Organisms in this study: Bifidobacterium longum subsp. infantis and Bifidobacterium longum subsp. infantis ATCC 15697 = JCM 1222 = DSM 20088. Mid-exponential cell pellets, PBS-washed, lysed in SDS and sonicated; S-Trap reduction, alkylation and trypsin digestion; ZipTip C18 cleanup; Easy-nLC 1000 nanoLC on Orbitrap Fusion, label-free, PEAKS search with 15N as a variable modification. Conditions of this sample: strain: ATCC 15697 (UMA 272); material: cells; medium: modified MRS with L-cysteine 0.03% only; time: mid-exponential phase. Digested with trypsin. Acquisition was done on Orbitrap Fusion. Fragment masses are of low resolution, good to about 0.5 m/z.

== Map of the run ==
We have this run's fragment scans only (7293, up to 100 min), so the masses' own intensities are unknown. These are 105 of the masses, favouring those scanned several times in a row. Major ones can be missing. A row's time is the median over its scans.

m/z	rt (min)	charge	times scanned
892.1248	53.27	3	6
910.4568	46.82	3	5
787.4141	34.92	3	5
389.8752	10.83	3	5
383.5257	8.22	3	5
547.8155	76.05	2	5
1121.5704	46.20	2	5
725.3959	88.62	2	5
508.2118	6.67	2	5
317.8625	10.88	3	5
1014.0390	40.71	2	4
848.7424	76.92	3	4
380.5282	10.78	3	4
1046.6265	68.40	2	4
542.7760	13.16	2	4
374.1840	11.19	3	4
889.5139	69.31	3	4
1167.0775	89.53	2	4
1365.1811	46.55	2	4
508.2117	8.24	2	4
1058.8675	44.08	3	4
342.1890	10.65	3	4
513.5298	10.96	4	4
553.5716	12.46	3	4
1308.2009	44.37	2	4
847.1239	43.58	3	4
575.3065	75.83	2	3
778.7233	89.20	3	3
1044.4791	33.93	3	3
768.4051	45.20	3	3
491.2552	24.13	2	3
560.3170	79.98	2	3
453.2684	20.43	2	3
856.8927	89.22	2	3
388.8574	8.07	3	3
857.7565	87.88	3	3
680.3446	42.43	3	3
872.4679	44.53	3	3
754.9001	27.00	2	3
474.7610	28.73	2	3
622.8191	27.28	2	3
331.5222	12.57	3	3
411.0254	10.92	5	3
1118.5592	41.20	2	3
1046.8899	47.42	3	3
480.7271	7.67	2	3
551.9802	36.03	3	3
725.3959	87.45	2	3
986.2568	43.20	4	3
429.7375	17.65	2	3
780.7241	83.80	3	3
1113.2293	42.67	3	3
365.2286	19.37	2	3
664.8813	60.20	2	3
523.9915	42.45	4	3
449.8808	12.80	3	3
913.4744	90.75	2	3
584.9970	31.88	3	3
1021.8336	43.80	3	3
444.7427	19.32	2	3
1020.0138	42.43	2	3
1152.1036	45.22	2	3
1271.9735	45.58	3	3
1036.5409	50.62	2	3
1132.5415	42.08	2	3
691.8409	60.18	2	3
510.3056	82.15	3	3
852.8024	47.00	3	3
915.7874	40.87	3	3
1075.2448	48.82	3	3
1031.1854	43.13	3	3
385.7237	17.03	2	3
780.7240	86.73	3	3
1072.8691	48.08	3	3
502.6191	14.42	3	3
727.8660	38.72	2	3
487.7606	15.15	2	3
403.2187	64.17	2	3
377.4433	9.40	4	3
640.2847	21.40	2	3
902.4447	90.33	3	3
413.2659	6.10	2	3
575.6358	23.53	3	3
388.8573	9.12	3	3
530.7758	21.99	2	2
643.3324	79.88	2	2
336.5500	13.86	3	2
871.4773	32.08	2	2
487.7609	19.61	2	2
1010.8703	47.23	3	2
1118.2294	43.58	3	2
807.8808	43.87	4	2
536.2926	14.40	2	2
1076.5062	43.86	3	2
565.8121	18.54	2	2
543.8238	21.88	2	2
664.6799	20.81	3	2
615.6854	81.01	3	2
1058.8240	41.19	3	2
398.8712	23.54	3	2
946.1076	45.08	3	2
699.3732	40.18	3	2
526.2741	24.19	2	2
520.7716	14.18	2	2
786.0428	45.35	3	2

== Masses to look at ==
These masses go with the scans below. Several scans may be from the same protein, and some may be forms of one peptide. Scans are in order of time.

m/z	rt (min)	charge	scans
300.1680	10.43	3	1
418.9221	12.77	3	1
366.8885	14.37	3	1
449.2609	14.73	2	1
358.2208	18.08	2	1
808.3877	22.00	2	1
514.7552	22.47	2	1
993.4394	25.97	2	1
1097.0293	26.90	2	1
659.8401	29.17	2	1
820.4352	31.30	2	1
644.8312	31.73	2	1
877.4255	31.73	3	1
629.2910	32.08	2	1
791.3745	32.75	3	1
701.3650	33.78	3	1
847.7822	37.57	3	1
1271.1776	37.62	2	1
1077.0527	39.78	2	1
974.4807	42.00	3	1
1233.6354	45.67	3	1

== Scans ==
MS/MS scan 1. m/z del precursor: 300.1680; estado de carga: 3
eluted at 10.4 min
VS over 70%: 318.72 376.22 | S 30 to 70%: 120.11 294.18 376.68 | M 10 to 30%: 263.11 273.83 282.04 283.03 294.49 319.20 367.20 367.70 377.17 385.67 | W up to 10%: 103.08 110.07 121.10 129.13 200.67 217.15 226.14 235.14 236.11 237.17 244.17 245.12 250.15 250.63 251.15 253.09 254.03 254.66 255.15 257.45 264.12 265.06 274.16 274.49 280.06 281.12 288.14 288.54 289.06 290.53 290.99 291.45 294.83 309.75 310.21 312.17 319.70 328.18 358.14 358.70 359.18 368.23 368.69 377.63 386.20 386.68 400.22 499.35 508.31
Likeliest peptide: FDHVRPK
Confidence: 90%
Protein: Histidinol dehydrogenase (hisD, Q8G4S9)
Fragment annotation:
* 120.11 = immonium F
* 129.13 = y1-H2O
* 235.14 = a2
* 244.17 = y2
* 263.11 = b2
* 294.18 = parent-H2O³⁺
* 318.72 = y5²⁺
* 328.18 = b5²⁺
* 367.20 = y6-H2O²⁺
* 376.22 = y6²⁺

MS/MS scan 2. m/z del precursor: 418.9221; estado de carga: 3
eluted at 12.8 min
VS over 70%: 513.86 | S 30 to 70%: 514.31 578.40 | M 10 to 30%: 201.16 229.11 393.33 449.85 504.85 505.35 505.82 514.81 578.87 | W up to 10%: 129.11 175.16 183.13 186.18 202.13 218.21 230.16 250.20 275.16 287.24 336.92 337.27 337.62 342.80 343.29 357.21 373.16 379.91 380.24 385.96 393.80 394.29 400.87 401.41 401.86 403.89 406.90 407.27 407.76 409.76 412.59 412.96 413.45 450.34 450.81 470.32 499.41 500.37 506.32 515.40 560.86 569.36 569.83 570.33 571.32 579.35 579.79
Likeliest peptide: VEQITGKPVKR
Confidence: 99%
Protein: UDP-glucose 4-epimerase (Blon_2171, B7GN76)
Fragment annotation:
* 201.16 = a2
* 229.11 = b2
* 342.80 = y6²⁺
* 357.21 = b3
* 393.33 = y7²⁺
* 449.85 = y8²⁺
* 470.32 = b4
* 499.41 = y4
* 500.37 = y4 isotope
* 504.85 = y9-H2O²⁺
* 513.86 = y9²⁺
* 578.40 = y10²⁺

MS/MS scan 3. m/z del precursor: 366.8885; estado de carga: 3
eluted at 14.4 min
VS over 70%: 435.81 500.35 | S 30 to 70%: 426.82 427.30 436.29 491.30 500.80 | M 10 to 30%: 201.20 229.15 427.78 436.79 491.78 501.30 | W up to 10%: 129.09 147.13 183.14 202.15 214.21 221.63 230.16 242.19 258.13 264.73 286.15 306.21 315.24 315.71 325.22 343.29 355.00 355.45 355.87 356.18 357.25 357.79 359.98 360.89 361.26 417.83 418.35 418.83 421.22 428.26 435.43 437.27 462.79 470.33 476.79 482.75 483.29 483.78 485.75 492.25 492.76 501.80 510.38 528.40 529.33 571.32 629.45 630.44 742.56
Relative to scan 2, this peptide measures about 156.10 Da lighter. Recurring here: that scan's b2, b3 and b4. Shifted by that mass, divided by the ion's charge: that scan's y4 to 343.29 (y3 here), y9²⁺ to 435.81 (y8²⁺ here), y10²⁺ to 500.35 (y9²⁺ here).
Likeliest peptide: VEQITGKPVK
Confidence: 99%
Protein: UDP-glucose 4-epimerase (Blon_2171, B7GN76)
Fragment annotation:
* 129.09 = y1-H2O
* 201.20 = a2
* 229.15 = b2
* 343.29 = y3
* 357.25 = b3
* 418.35 = b8-H2O²⁺
* 427.30 = b8²⁺
* 435.81 = y8²⁺
* 470.33 = b4
* 491.30 = y9-H2O²⁺
* 500.35 = y9²⁺
* 528.40 = y5
* 529.33 = y5 isotope
* 629.45 = y6
* 630.44 = y6 isotope
* 742.56 = y7

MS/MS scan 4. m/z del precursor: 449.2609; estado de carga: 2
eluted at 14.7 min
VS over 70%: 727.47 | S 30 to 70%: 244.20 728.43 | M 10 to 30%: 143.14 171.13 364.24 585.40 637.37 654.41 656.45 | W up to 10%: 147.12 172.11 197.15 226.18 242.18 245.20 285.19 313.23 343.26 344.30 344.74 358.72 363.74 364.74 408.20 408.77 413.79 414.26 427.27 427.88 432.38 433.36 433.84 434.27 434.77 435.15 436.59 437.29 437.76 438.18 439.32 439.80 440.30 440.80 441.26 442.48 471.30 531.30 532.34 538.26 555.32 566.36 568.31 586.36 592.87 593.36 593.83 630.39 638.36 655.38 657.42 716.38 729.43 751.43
Likeliest peptide: AVAANQVPK
Confidence: 99%
Protein: Histidinol dehydrogenase (hisD, Q8G4S9)
Fragment annotation:
* 143.14 = a2
* 171.13 = b2
* 226.18 = y2-H2O
* 242.18 = b3
* 244.20 = y2
* 313.23 = b4
* 343.26 = y3
* 364.24 = y7²⁺
* 413.79 = y8²⁺
* 427.27 = b5
* 440.30 = parent-H2O²⁺
* 471.30 = y4
* 555.32 = b6
* 585.40 = y5
* 586.36 = y5 isotope
* 637.37 = b7-NH3
* 654.41 = b7
* 655.38 = b7 isotope
* 656.45 = y6
* 657.42 = y6 isotope
* 727.47 = y7
* 728.43 = y7 isotope
* 751.43 = b8

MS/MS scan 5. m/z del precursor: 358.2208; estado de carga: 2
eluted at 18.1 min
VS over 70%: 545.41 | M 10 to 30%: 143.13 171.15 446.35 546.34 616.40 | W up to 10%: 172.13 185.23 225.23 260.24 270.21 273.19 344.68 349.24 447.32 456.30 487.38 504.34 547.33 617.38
Likeliest peptide: VAVGELK
Confidence: 99%
Protein: UDP-glucose 4-epimerase (Blon_2171, B7GN76)
Fragment annotation:
* 143.13 = a2
* 171.15 = b2
* 260.24 = y2
* 270.21 = b3
* 273.19 = y5²⁺
* 446.35 = y4
* 447.32 = y4 isotope
* 456.30 = b5
* 545.41 = y5
* 546.34 = y5 isotope
* 616.40 = y6
* 617.38 = y6 isotope

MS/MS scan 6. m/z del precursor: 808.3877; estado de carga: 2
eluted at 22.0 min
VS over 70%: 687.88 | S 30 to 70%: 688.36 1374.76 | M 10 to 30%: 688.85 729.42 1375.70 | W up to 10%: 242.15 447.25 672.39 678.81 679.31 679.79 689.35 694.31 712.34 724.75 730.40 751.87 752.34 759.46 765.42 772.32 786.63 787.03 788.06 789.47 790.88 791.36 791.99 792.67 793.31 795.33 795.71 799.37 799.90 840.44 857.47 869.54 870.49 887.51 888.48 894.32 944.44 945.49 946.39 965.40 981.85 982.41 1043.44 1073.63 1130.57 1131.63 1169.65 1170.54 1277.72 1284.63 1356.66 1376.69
Likeliest peptide: IQPFGESQPNADANK
Confidence: 99%
Protein: Extracellular solute-binding protein, family 5 (Blon_0870, B7GQ90)
Fragment annotation:
* 242.15 = b2
* 672.39 = b6
* 687.88 = y13²⁺
* 729.42 = y7
* 730.40 = y7 isotope
* 759.46 = b7
* 857.47 = y8
* 887.51 = b8
* 888.48 = b8 isotope
* 944.44 = y9
* 945.49 = y9 isotope
* 1130.57 = y11
* 1131.63 = y11 isotope
* 1169.65 = b11
* 1170.54 = b11 isotope
* 1374.76 = y13
* 1375.70 = y13 isotope

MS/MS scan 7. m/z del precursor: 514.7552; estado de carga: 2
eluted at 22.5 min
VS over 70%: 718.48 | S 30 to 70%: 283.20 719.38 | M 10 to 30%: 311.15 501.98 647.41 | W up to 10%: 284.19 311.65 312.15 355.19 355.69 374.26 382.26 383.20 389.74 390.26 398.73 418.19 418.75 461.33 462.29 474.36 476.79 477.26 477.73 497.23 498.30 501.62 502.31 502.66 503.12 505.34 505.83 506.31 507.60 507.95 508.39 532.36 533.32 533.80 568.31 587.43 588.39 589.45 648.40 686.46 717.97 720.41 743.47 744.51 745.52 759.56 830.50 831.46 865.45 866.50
Likeliest peptide: YFADASNLK
Confidence: 99%
Protein: Extracellular solute-binding protein, family 5 (Blon_0870, B7GQ90)
Fragment annotation:
* 283.20 = a2
* 311.15 = b2
* 382.26 = b3
* 383.20 = b3 isotope
* 461.33 = y4
* 462.29 = y4 isotope
* 497.23 = b4
* 498.30 = b4 isotope
* 505.83 = parent-H2O²⁺
* 532.36 = y5
* 533.32 = y5 isotope
* 568.31 = b5
* 647.41 = y6
* 648.40 = y6 isotope
* 718.48 = y7
* 719.38 = y7 isotope

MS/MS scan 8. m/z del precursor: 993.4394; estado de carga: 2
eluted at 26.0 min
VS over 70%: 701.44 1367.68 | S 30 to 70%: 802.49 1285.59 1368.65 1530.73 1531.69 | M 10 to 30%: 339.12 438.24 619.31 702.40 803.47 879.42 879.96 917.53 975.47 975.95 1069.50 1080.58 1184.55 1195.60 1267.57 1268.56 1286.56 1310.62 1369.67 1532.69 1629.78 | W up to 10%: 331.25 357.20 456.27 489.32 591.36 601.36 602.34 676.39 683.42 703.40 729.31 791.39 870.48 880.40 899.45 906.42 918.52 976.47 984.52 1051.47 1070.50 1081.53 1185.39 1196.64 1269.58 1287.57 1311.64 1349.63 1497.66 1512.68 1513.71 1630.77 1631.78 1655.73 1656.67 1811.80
Likeliest peptide: EVQVYGDDYDTPDGTGVR
Confidence: 99%
Protein: UDP-glucose 4-epimerase (Blon_2171, B7GN76)
Fragment annotation:
* 331.25 = y3
* 339.12 = b3-H2O
* 357.20 = b3
* 438.24 = b4-H2O
* 456.27 = b4
* 489.32 = y5
* 591.36 = a5
* 601.36 = b5-H2O
* 619.31 = b5
* 676.39 = b6
* 683.42 = y7-H2O
* 701.44 = y7
* 702.40 = y7 isotope
* 791.39 = b7
* 802.49 = y8
* 803.47 = y8 isotope
* 870.48 = y16-H2O²⁺
* 879.42 = y16²⁺
* 899.45 = y9-H2O
* 906.42 = b8
* 917.53 = y9
* 918.52 = y9 isotope
* 984.52 = parent-H2O²⁺
* 1051.47 = b9-H2O
* 1069.50 = b9
* 1070.50 = b9 isotope
* 1080.58 = y10
* 1081.53 = y10 isotope
* 1184.55 = b10
* 1185.39 = b10 isotope
* 1195.60 = y11
* 1196.64 = y11 isotope
* 1267.57 = b11-H2O
* 1285.59 = b11
* 1286.56 = b11 isotope
* 1310.62 = y12
* 1311.64 = y12 isotope
* 1349.63 = y13-H2O
* 1367.68 = y13
* 1368.65 = y13 isotope
* 1497.66 = b13
* 1512.68 = y14-H2O
* 1513.71 = y14-NH3
* 1530.73 = y14
* 1531.69 = y14 isotope
* 1629.78 = y15
* 1630.77 = y15 isotope
* 1655.73 = b15
* 1656.67 = b15 isotope
* 1811.80 = b17

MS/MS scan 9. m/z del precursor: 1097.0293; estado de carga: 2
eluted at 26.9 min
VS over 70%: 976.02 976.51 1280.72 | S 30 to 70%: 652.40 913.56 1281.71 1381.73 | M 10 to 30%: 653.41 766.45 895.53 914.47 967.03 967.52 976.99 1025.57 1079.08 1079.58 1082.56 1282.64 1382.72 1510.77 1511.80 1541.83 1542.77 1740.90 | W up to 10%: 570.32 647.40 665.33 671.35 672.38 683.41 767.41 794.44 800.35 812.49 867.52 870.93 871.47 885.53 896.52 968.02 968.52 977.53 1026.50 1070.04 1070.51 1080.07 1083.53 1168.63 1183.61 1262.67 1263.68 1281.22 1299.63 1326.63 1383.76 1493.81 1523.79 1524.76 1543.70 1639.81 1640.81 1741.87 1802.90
Likeliest peptide: ELPITEETPTGGTTNPYGTSK
Confidence: 99%
Protein: UDP-glucose 4-epimerase (Blon_2171, B7GN76)
Fragment annotation:
* 652.40 = y6
* 653.41 = y6 isotope
* 665.33 = b6-H2O
* 683.41 = b6
* 766.45 = y7
* 767.41 = y7 isotope
* 794.44 = b7-H2O
* 812.49 = b7
* 867.52 = y8
* 870.93 = y17²⁺
* 885.53 = a8
* 895.53 = b8-H2O
* 913.56 = b8
* 914.47 = b8 isotope
* 967.03 = y19-H2O²⁺
* 968.52 = y9
* 976.02 = y19²⁺
* 1025.57 = y10
* 1026.50 = y10 isotope
* 1082.56 = y11
* 1083.53 = y11 isotope
* 1168.63 = b11
* 1183.61 = y12
* 1262.67 = y13-H2O
* 1280.72 = y13
* 1326.63 = b13
* 1381.73 = y14
* 1382.72 = y14 isotope
* 1493.81 = y15-NH3
* 1510.77 = y15
* 1511.80 = y15 isotope
* 1523.79 = b15-H2O
* 1524.76 = b15-NH3
* 1541.83 = b15
* 1542.77 = b15 isotope
* 1639.81 = y16
* 1640.81 = y16 isotope
* 1740.90 = y17
* 1741.87 = y17 isotope

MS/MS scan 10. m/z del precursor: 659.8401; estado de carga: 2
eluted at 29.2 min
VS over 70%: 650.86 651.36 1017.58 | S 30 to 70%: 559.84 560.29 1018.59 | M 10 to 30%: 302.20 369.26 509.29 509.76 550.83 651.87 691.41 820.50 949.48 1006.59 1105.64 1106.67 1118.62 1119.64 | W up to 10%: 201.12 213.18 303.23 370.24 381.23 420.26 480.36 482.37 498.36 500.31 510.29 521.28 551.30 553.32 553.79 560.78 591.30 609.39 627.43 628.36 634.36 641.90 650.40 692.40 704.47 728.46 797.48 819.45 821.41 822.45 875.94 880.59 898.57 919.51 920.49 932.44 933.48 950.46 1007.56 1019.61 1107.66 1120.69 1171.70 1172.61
Likeliest peptide: SLTPTDIEDLSK
Confidence: 99%
Protein: Extracellular solute-binding protein, family 5 (Blon_0870, B7GQ90)
Fragment annotation:
* 201.12 = b2
* 302.20 = b3
* 381.23 = b4-H2O
* 482.37 = b5-H2O
* 500.31 = b5
* 509.29 = y9²⁺
* 550.83 = y10-H2O²⁺
* 559.84 = y10²⁺
* 591.30 = y5
* 650.86 = parent-H2O²⁺
* 704.47 = y6
* 728.46 = b7
* 819.45 = y7
* 1017.58 = y9
* 1018.59 = y9 isotope
* 1118.62 = y10
* 1119.64 = y10 isotope

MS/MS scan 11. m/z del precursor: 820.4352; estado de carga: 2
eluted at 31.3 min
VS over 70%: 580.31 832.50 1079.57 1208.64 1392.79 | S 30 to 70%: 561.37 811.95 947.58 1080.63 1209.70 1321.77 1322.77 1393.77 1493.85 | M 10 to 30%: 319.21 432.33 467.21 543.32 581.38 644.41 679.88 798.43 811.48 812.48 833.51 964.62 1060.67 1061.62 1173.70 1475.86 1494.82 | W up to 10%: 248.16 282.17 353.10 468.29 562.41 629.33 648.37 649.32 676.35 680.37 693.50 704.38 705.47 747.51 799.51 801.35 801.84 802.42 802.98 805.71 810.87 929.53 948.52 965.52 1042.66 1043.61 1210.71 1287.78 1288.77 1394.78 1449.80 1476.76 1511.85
Likeliest peptide: (pyro)-QAVANLIDRDELATK
Confidence: 99%
Protein: Extracellular solute-binding protein, family 5 (Blon_0870, B7GQ90)
Fragment annotation:
* 248.16 = y2
* 282.17 = b3
* 319.21 = y3
* 353.10 = b4
* 432.33 = y4
* 467.21 = b5
* 543.32 = y5-H2O
* 561.37 = y5
* 580.31 = b6
* 581.38 = b6 isotope
* 644.41 = y11²⁺
* 676.35 = y6
* 679.88 = y12²⁺
* 693.50 = b7
* 747.51 = b14²⁺
* 811.48 = parent-H2O²⁺
* 832.50 = y7
* 833.51 = y7 isotope
* 929.53 = y8-H2O
* 947.58 = y8
* 948.52 = y8 isotope
* 964.62 = b9
* 965.52 = b9 isotope
* 1042.66 = y9-H2O
* 1043.61 = y9-NH3
* 1060.67 = y9
* 1079.57 = b10
* 1080.63 = b10 isotope
* 1173.70 = y10
* 1208.64 = b11
* 1209.70 = b11 isotope
* 1287.78 = y11
* 1321.77 = b12
* 1322.77 = b12 isotope
* 1392.79 = b13
* 1393.77 = b13 isotope
* 1475.86 = b14-H2O
* 1493.85 = b14
* 1494.82 = b14 isotope
* 1511.85 = y14-NH3

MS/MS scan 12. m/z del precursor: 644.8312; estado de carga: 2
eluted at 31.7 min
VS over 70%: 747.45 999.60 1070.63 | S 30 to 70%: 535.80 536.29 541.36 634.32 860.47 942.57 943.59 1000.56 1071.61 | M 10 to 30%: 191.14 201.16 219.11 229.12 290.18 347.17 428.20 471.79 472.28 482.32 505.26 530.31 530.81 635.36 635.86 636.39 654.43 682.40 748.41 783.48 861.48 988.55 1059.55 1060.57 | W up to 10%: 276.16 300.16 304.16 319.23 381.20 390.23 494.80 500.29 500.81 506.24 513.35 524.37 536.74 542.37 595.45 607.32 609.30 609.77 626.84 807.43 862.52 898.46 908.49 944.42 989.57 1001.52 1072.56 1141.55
Likeliest peptide: AFAGPYSLTSFK
Confidence: 99%
Protein: Extracellular solute-binding protein, family 5 (Blon_0870, B7GQ90)
Fragment annotation:
* 191.14 = a2
* 201.16 = b2-H2O
* 219.11 = b2
* 276.16 = y2-H2O
* 290.18 = b3
* 319.23 = a4
* 347.17 = b4
* 381.20 = y3
* 471.79 = y8²⁺
* 482.32 = y4
* 500.29 = y9²⁺
* 535.80 = y10²⁺
* 595.45 = y5
* 607.32 = b6
* 609.77 = y11²⁺
* 635.86 = parent-H2O²⁺
* 682.40 = y6
* 807.43 = b8
* 908.49 = b9
* 942.57 = y8
* 943.59 = y8 isotope
* 999.60 = y9
* 1000.56 = y9 isotope
* 1070.63 = y10
* 1071.61 = y10 isotope

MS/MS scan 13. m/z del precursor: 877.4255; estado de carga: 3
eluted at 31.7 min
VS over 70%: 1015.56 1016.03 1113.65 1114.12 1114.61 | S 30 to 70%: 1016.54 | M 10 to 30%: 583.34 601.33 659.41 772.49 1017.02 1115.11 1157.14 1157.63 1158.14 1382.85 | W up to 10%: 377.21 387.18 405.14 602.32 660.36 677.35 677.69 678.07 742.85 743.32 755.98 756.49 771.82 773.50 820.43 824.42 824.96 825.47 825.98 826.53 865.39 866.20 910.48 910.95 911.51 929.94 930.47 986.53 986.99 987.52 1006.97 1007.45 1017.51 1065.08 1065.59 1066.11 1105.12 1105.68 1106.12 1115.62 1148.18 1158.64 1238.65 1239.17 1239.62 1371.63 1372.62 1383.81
Likeliest peptide: GPYSPVPLGDYMSGSNHVLPTGGTAR
Confidence: 90%
Protein: Histidinol dehydrogenase (hisD, Q8G4S9)
Fragment annotation:
* 405.14 = b4
* 583.34 = b6-H2O
* 601.33 = b6
* 602.32 = b6 isotope
* 659.41 = y7
* 660.36 = y7 isotope
* 677.69 = y14²⁺ or y20³⁺
* 772.49 = y8
* 773.50 = y8 isotope
* 824.42 = y16²⁺
* 910.48 = y18²⁺
* 929.94 = b18²⁺
* 986.53 = b19²⁺
* 1015.56 = y20²⁺
* 1065.08 = y21²⁺
* 1113.65 = y22²⁺
* 1157.14 = y23²⁺
* 1238.65 = y24²⁺

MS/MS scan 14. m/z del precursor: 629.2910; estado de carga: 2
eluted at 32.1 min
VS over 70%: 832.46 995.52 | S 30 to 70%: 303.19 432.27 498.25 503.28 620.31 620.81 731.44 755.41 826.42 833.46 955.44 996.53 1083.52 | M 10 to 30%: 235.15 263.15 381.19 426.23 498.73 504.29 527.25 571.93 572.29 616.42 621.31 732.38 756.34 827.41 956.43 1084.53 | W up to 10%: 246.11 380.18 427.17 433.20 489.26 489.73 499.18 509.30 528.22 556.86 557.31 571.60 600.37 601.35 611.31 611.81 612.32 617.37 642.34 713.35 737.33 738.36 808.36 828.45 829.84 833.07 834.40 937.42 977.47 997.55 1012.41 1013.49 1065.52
Likeliest peptide: DFYTDLAEGAR
Confidence: 99%
Protein: Histidinol dehydrogenase (hisD, Q8G4S9)
Fragment annotation:
* 235.15 = a2
* 263.15 = b2
* 303.19 = y3
* 426.23 = b3
* 427.17 = b3 isotope
* 432.27 = y4
* 433.20 = y4 isotope
* 498.25 = y9²⁺
* 503.28 = y5
* 504.29 = y5 isotope
* 509.30 = b4-H2O
* 527.25 = b4
* 528.22 = b4 isotope
* 571.93 = y10²⁺
* 616.42 = y6
* 617.37 = y6 isotope
* 620.31 = parent-H2O²⁺
* 642.34 = b5
* 713.35 = y7-H2O
* 731.44 = y7
* 732.38 = y7 isotope
* 737.33 = b6-H2O
* 755.41 = b6
* 756.34 = b6 isotope
* 808.36 = b7-H2O
* 826.42 = b7
* 827.41 = b7 isotope
* 832.46 = y8
* 937.42 = b8-H2O
* 955.44 = b8
* 956.43 = b8 isotope
* 977.47 = y9-H2O
* 995.52 = y9
* 996.53 = y9 isotope
* 1012.41 = b9
* 1013.49 = b9 isotope
* 1065.52 = b10-H2O
* 1083.52 = b10
* 1084.53 = b10 isotope

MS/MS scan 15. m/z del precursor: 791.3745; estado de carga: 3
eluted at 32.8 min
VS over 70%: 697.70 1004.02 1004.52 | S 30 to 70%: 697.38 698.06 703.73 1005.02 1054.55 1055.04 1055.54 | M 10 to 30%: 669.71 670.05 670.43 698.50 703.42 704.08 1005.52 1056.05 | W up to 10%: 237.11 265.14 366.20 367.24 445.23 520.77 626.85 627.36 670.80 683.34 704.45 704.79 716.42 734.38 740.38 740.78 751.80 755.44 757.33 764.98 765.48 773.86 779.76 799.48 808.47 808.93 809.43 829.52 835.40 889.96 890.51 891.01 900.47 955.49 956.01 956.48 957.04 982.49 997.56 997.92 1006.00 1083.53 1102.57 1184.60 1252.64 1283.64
Likeliest peptide: TYTPMYSYIPDGLAGHEDTLK
Confidence: 99%
Protein: Extracellular solute-binding protein, family 5 (Blon_0870, B7GQ90)
Fragment annotation:
* 237.11 = a2
* 265.14 = b2
* 366.20 = b3
* 367.24 = b3 isotope
* 520.77 = y10²⁺
* 626.85 = y12²⁺
* 670.05 = y18³⁺
* 703.73 = y19³⁺
* 757.33 = b6
* 764.98 = y14²⁺
* 808.47 = y15²⁺
* 889.96 = y16²⁺
* 955.49 = y17²⁺
* 1004.02 = y18²⁺
* 1054.55 = y19²⁺
* 1102.57 = b9-H2O
* 1252.64 = y12

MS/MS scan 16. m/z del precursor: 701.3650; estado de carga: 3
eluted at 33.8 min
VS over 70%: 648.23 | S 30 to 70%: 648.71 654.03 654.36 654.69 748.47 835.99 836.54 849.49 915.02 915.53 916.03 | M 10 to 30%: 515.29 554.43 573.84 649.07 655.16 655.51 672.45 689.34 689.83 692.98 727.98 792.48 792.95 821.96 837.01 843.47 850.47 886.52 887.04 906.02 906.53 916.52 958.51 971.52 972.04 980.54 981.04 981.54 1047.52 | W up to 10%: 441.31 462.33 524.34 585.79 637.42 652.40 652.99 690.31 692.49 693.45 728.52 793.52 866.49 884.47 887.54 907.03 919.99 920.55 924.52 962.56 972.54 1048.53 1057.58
Likeliest peptide: AAMGTSEATDLVRPILDDVK
Confidence: 90%
Protein: Histidinol dehydrogenase (hisD, Q8G4S9)
Fragment annotation:
* 648.23 = b7
* 652.40 = b13²⁺
* 654.03 = y18³⁺
* 727.98 = y13²⁺
* 748.47 = b15-H2O²⁺
* 792.48 = y14²⁺
* 835.99 = y15²⁺
* 886.52 = y16²⁺
* 915.02 = y17²⁺
* 980.54 = y18²⁺

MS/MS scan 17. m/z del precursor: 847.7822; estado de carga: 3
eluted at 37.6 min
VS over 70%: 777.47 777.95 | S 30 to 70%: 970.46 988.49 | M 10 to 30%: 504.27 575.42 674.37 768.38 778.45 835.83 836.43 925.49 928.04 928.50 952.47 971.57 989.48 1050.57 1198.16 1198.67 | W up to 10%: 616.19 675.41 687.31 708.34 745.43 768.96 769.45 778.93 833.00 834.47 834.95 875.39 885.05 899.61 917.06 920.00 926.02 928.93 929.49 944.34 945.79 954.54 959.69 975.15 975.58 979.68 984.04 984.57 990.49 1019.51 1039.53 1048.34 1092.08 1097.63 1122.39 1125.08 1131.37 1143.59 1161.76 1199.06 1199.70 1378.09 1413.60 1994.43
Likeliest peptide: LETDDLSTIPLLQGAQTAVAGSNVK
Confidence: 90%
Protein: Extracellular solute-binding protein, family 5 (Blon_0870, B7GQ90)
Fragment annotation:
* 504.27 = y5
* 575.42 = y6
* 616.19 = y13²⁺
* 674.37 = y7
* 675.41 = y7 isotope
* 687.31 = b6
* 745.43 = y8
* 768.38 = y16-H2O²⁺
* 777.47 = y16²⁺
* 834.47 = y17²⁺
* 875.39 = b8
* 925.49 = b18-H2O²⁺
* 928.50 = y19²⁺
* 970.46 = b9-H2O
* 971.57 = b9-H2O isotope
* 975.15 = b19-H2O²⁺
* 984.04 = b19²⁺
* 984.57 = y20²⁺
* 988.49 = b9
* 989.48 = b9 isotope
* 1019.51 = b20²⁺
* 1048.34 = b21²⁺
* 1198.16 = b24²⁺
* 1198.67 = b11

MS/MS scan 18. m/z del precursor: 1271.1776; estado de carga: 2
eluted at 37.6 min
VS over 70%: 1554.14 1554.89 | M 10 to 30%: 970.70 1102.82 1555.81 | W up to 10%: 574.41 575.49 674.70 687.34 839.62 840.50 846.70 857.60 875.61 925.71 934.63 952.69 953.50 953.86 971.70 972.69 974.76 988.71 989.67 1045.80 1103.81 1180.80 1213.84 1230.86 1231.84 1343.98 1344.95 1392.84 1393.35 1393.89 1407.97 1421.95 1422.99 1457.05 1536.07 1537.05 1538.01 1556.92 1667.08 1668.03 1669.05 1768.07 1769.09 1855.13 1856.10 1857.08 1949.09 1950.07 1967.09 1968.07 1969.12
The same neutral mass as scan 17, in a different charge state and at about the same time. Recurring here: scan 17's b8, b9 and y6.
Likeliest peptide: LETDDLSTIPLLQGAQTAVAGSNVK
Confidence: 99%
Protein: Extracellular solute-binding protein, family 5 (Blon_0870, B7GQ90)
Fragment annotation:
* 575.49 = y6
* 846.70 = y9
* 857.60 = b8-H2O
* 875.61 = b8
* 970.70 = b9-H2O
* 971.70 = b9-H2O isotope
* 974.76 = y10
* 988.71 = b9
* 989.67 = b9 isotope
* 1045.80 = y11
* 1102.82 = y12
* 1103.81 = y12 isotope
* 1213.84 = y13-NH3
* 1230.86 = y13
* 1231.84 = y13 isotope
* 1343.98 = y14
* 1344.95 = y14 isotope
* 1536.07 = y16-H2O
* 1537.05 = y16-NH3
* 1538.01 = y16-NH3 isotope
* 1554.14 = y16
* 1667.08 = y17
* 1668.03 = y17 isotope
* 1768.07 = y18
* 1855.13 = y19
* 1856.10 = y19 isotope

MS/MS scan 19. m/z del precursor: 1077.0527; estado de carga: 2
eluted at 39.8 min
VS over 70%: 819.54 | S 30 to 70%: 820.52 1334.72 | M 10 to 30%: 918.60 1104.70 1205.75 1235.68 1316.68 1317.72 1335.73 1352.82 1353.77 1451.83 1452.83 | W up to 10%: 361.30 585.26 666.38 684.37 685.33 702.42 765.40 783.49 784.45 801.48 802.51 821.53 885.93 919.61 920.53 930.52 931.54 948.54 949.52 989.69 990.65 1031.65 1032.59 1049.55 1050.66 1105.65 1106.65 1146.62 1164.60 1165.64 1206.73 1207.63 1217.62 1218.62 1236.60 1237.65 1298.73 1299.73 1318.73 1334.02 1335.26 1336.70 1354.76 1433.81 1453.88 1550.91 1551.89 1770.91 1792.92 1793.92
Likeliest peptide: AVDDTTVVFTDAVPFDVTLK
Confidence: 90%
Protein: Extracellular solute-binding protein, family 5 (Blon_0870, B7GQ90)
Fragment annotation:
* 361.30 = y3
* 684.37 = b7-H2O
* 685.33 = b7-H2O isotope
* 702.42 = b7
* 783.49 = b8-H2O
* 801.48 = b8
* 819.54 = y7
* 820.52 = y7 isotope
* 918.60 = y8
* 919.61 = y8 isotope
* 930.52 = b9-H2O
* 948.54 = b9
* 949.52 = b9 isotope
* 989.69 = y9
* 990.65 = y9 isotope
* 1031.65 = b10-H2O
* 1049.55 = b10
* 1050.66 = b10 isotope
* 1104.70 = y10
* 1105.65 = y10 isotope
* 1146.62 = b11-H2O
* 1164.60 = b11
* 1165.64 = b11 isotope
* 1205.75 = y11
* 1206.73 = y11 isotope
* 1217.62 = b12-H2O
* 1218.62 = b12-H2O isotope
* 1235.68 = b12
* 1236.60 = b12 isotope
* 1316.68 = b13-H2O
* 1317.72 = b13-H2O isotope
* 1334.72 = b13
* 1352.82 = y12
* 1353.77 = y12 isotope
* 1433.81 = y13-H2O
* 1451.83 = y13
* 1452.83 = y13 isotope
* 1550.91 = y14
* 1551.89 = y14 isotope
* 1792.92 = b17
* 1793.92 = b17 isotope

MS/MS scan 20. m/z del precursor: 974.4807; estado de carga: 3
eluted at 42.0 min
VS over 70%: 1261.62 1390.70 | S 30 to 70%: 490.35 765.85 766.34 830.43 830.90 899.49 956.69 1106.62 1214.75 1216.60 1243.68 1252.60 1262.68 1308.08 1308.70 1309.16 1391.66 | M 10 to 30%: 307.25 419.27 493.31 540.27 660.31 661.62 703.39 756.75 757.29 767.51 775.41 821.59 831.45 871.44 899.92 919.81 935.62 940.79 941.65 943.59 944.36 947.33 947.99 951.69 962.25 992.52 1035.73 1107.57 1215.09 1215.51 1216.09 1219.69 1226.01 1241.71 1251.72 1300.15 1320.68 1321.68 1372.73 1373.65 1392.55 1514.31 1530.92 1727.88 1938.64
Likeliest peptide: no reliable match

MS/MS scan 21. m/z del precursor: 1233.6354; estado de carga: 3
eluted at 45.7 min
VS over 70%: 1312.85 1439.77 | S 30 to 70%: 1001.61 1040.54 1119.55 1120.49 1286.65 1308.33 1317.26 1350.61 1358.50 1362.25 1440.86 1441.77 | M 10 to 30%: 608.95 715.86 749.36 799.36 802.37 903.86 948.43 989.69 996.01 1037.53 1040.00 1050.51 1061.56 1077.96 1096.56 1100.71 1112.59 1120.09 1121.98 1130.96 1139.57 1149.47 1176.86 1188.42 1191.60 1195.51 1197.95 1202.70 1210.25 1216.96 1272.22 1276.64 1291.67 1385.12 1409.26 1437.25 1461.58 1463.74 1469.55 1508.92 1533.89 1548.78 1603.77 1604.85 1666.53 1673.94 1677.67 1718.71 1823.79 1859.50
Likeliest peptide: YGLAGEAAGSAISSLIGGFTTTAYPQNVGLLNLTGEGK
Confidence: 90%
Protein: Xanthine/uracil/vitamin C permease (Blon_0145, B7GT51)
Fragment annotation:
* 948.43 = b11
* 1001.61 = y10
* 1061.56 = b12
* 1100.71 = y11
* 1119.55 = y22²⁺
* 1130.96 = b24²⁺
* 1276.64 = y25²⁺
* 1439.77 = y14
* 1440.86 = y14 isotope
* 1548.78 = b32²⁺
* 1673.94 = y16
* 1823.79 = b20

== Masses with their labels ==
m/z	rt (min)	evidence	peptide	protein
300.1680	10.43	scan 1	FDHVRPK	hisD
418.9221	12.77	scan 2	VEQITGKPVKR	UDP-glucose 4-epimerase (B7GN76)
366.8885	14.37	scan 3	VEQITGKPVK	UDP-glucose 4-epimerase (B7GN76)
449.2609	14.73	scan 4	AVAANQVPK	hisD
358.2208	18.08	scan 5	VAVGELK	UDP-glucose 4-epimerase (B7GN76)
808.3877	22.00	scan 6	IQPFGESQPNADANK	Extracellular solute-binding protein, family 5 (B7GQ90)
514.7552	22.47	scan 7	YFADASNLK	Extracellular solute-binding protein, family 5 (B7GQ90)
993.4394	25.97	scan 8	EVQVYGDDYDTPDGTGVR	UDP-glucose 4-epimerase (B7GN76)
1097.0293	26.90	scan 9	ELPITEETPTGGTTNPYGTSK	UDP-glucose 4-epimerase (B7GN76)
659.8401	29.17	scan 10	SLTPTDIEDLSK	Extracellular solute-binding protein, family 5 (B7GQ90)
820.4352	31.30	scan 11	(pyro)-QAVANLIDRDELATK	Extracellular solute-binding protein, family 5 (B7GQ90)
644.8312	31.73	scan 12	AFAGPYSLTSFK	Extracellular solute-binding protein, family 5 (B7GQ90)
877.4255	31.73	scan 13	GPYSPVPLGDYMSGSNHVLPTGGTAR	hisD
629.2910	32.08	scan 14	DFYTDLAEGAR	hisD
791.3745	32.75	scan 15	TYTPMYSYIPDGLAGHEDTLK	Extracellular solute-binding protein, family 5 (B7GQ90)
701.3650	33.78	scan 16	AAMGTSEATDLVRPILDDVK	hisD
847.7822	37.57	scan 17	LETDDLSTIPLLQGAQTAVAGSNVK	Extracellular solute-binding protein, family 5 (B7GQ90)
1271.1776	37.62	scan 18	LETDDLSTIPLLQGAQTAVAGSNVK	Extracellular solute-binding protein, family 5 (B7GQ90)
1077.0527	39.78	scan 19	AVDDTTVVFTDAVPFDVTLK	Extracellular solute-binding protein, family 5 (B7GQ90)
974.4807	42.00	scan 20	unknown	-
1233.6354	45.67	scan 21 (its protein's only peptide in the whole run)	YGLAGEAAGSAISSLIGGFTTTAYPQNVGLLNLTGEGK	Xanthine/uracil/vitamin C permease (B7GT51) (rests on one peptide)

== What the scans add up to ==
- Scans 1, 4, 13, 14 and 16: 5 peptides of Histidinol dehydrogenase (hisD, Q8G4S9). These scans cover residues 34-53, 67-73, 106-125 and 375-400 of its 471 residues.
- Scans 2, 3, 5, 8 and 9: 5 peptides of UDP-glucose 4-epimerase (Blon_2171, B7GN76). These scans cover residues 45-55, 134-154 and 208-232 of its 340 residues.
- Scans 6, 7, 10, 11, 12, 15, 17, 18 and 19: 8 peptides of Extracellular solute-binding protein, family 5 (Blon_0870, B7GQ90). These scans cover residues 147-166, 198-209, 237-245, 259-270, 293-307, 313-327, 332-352 and 500-524 of its 541 residues.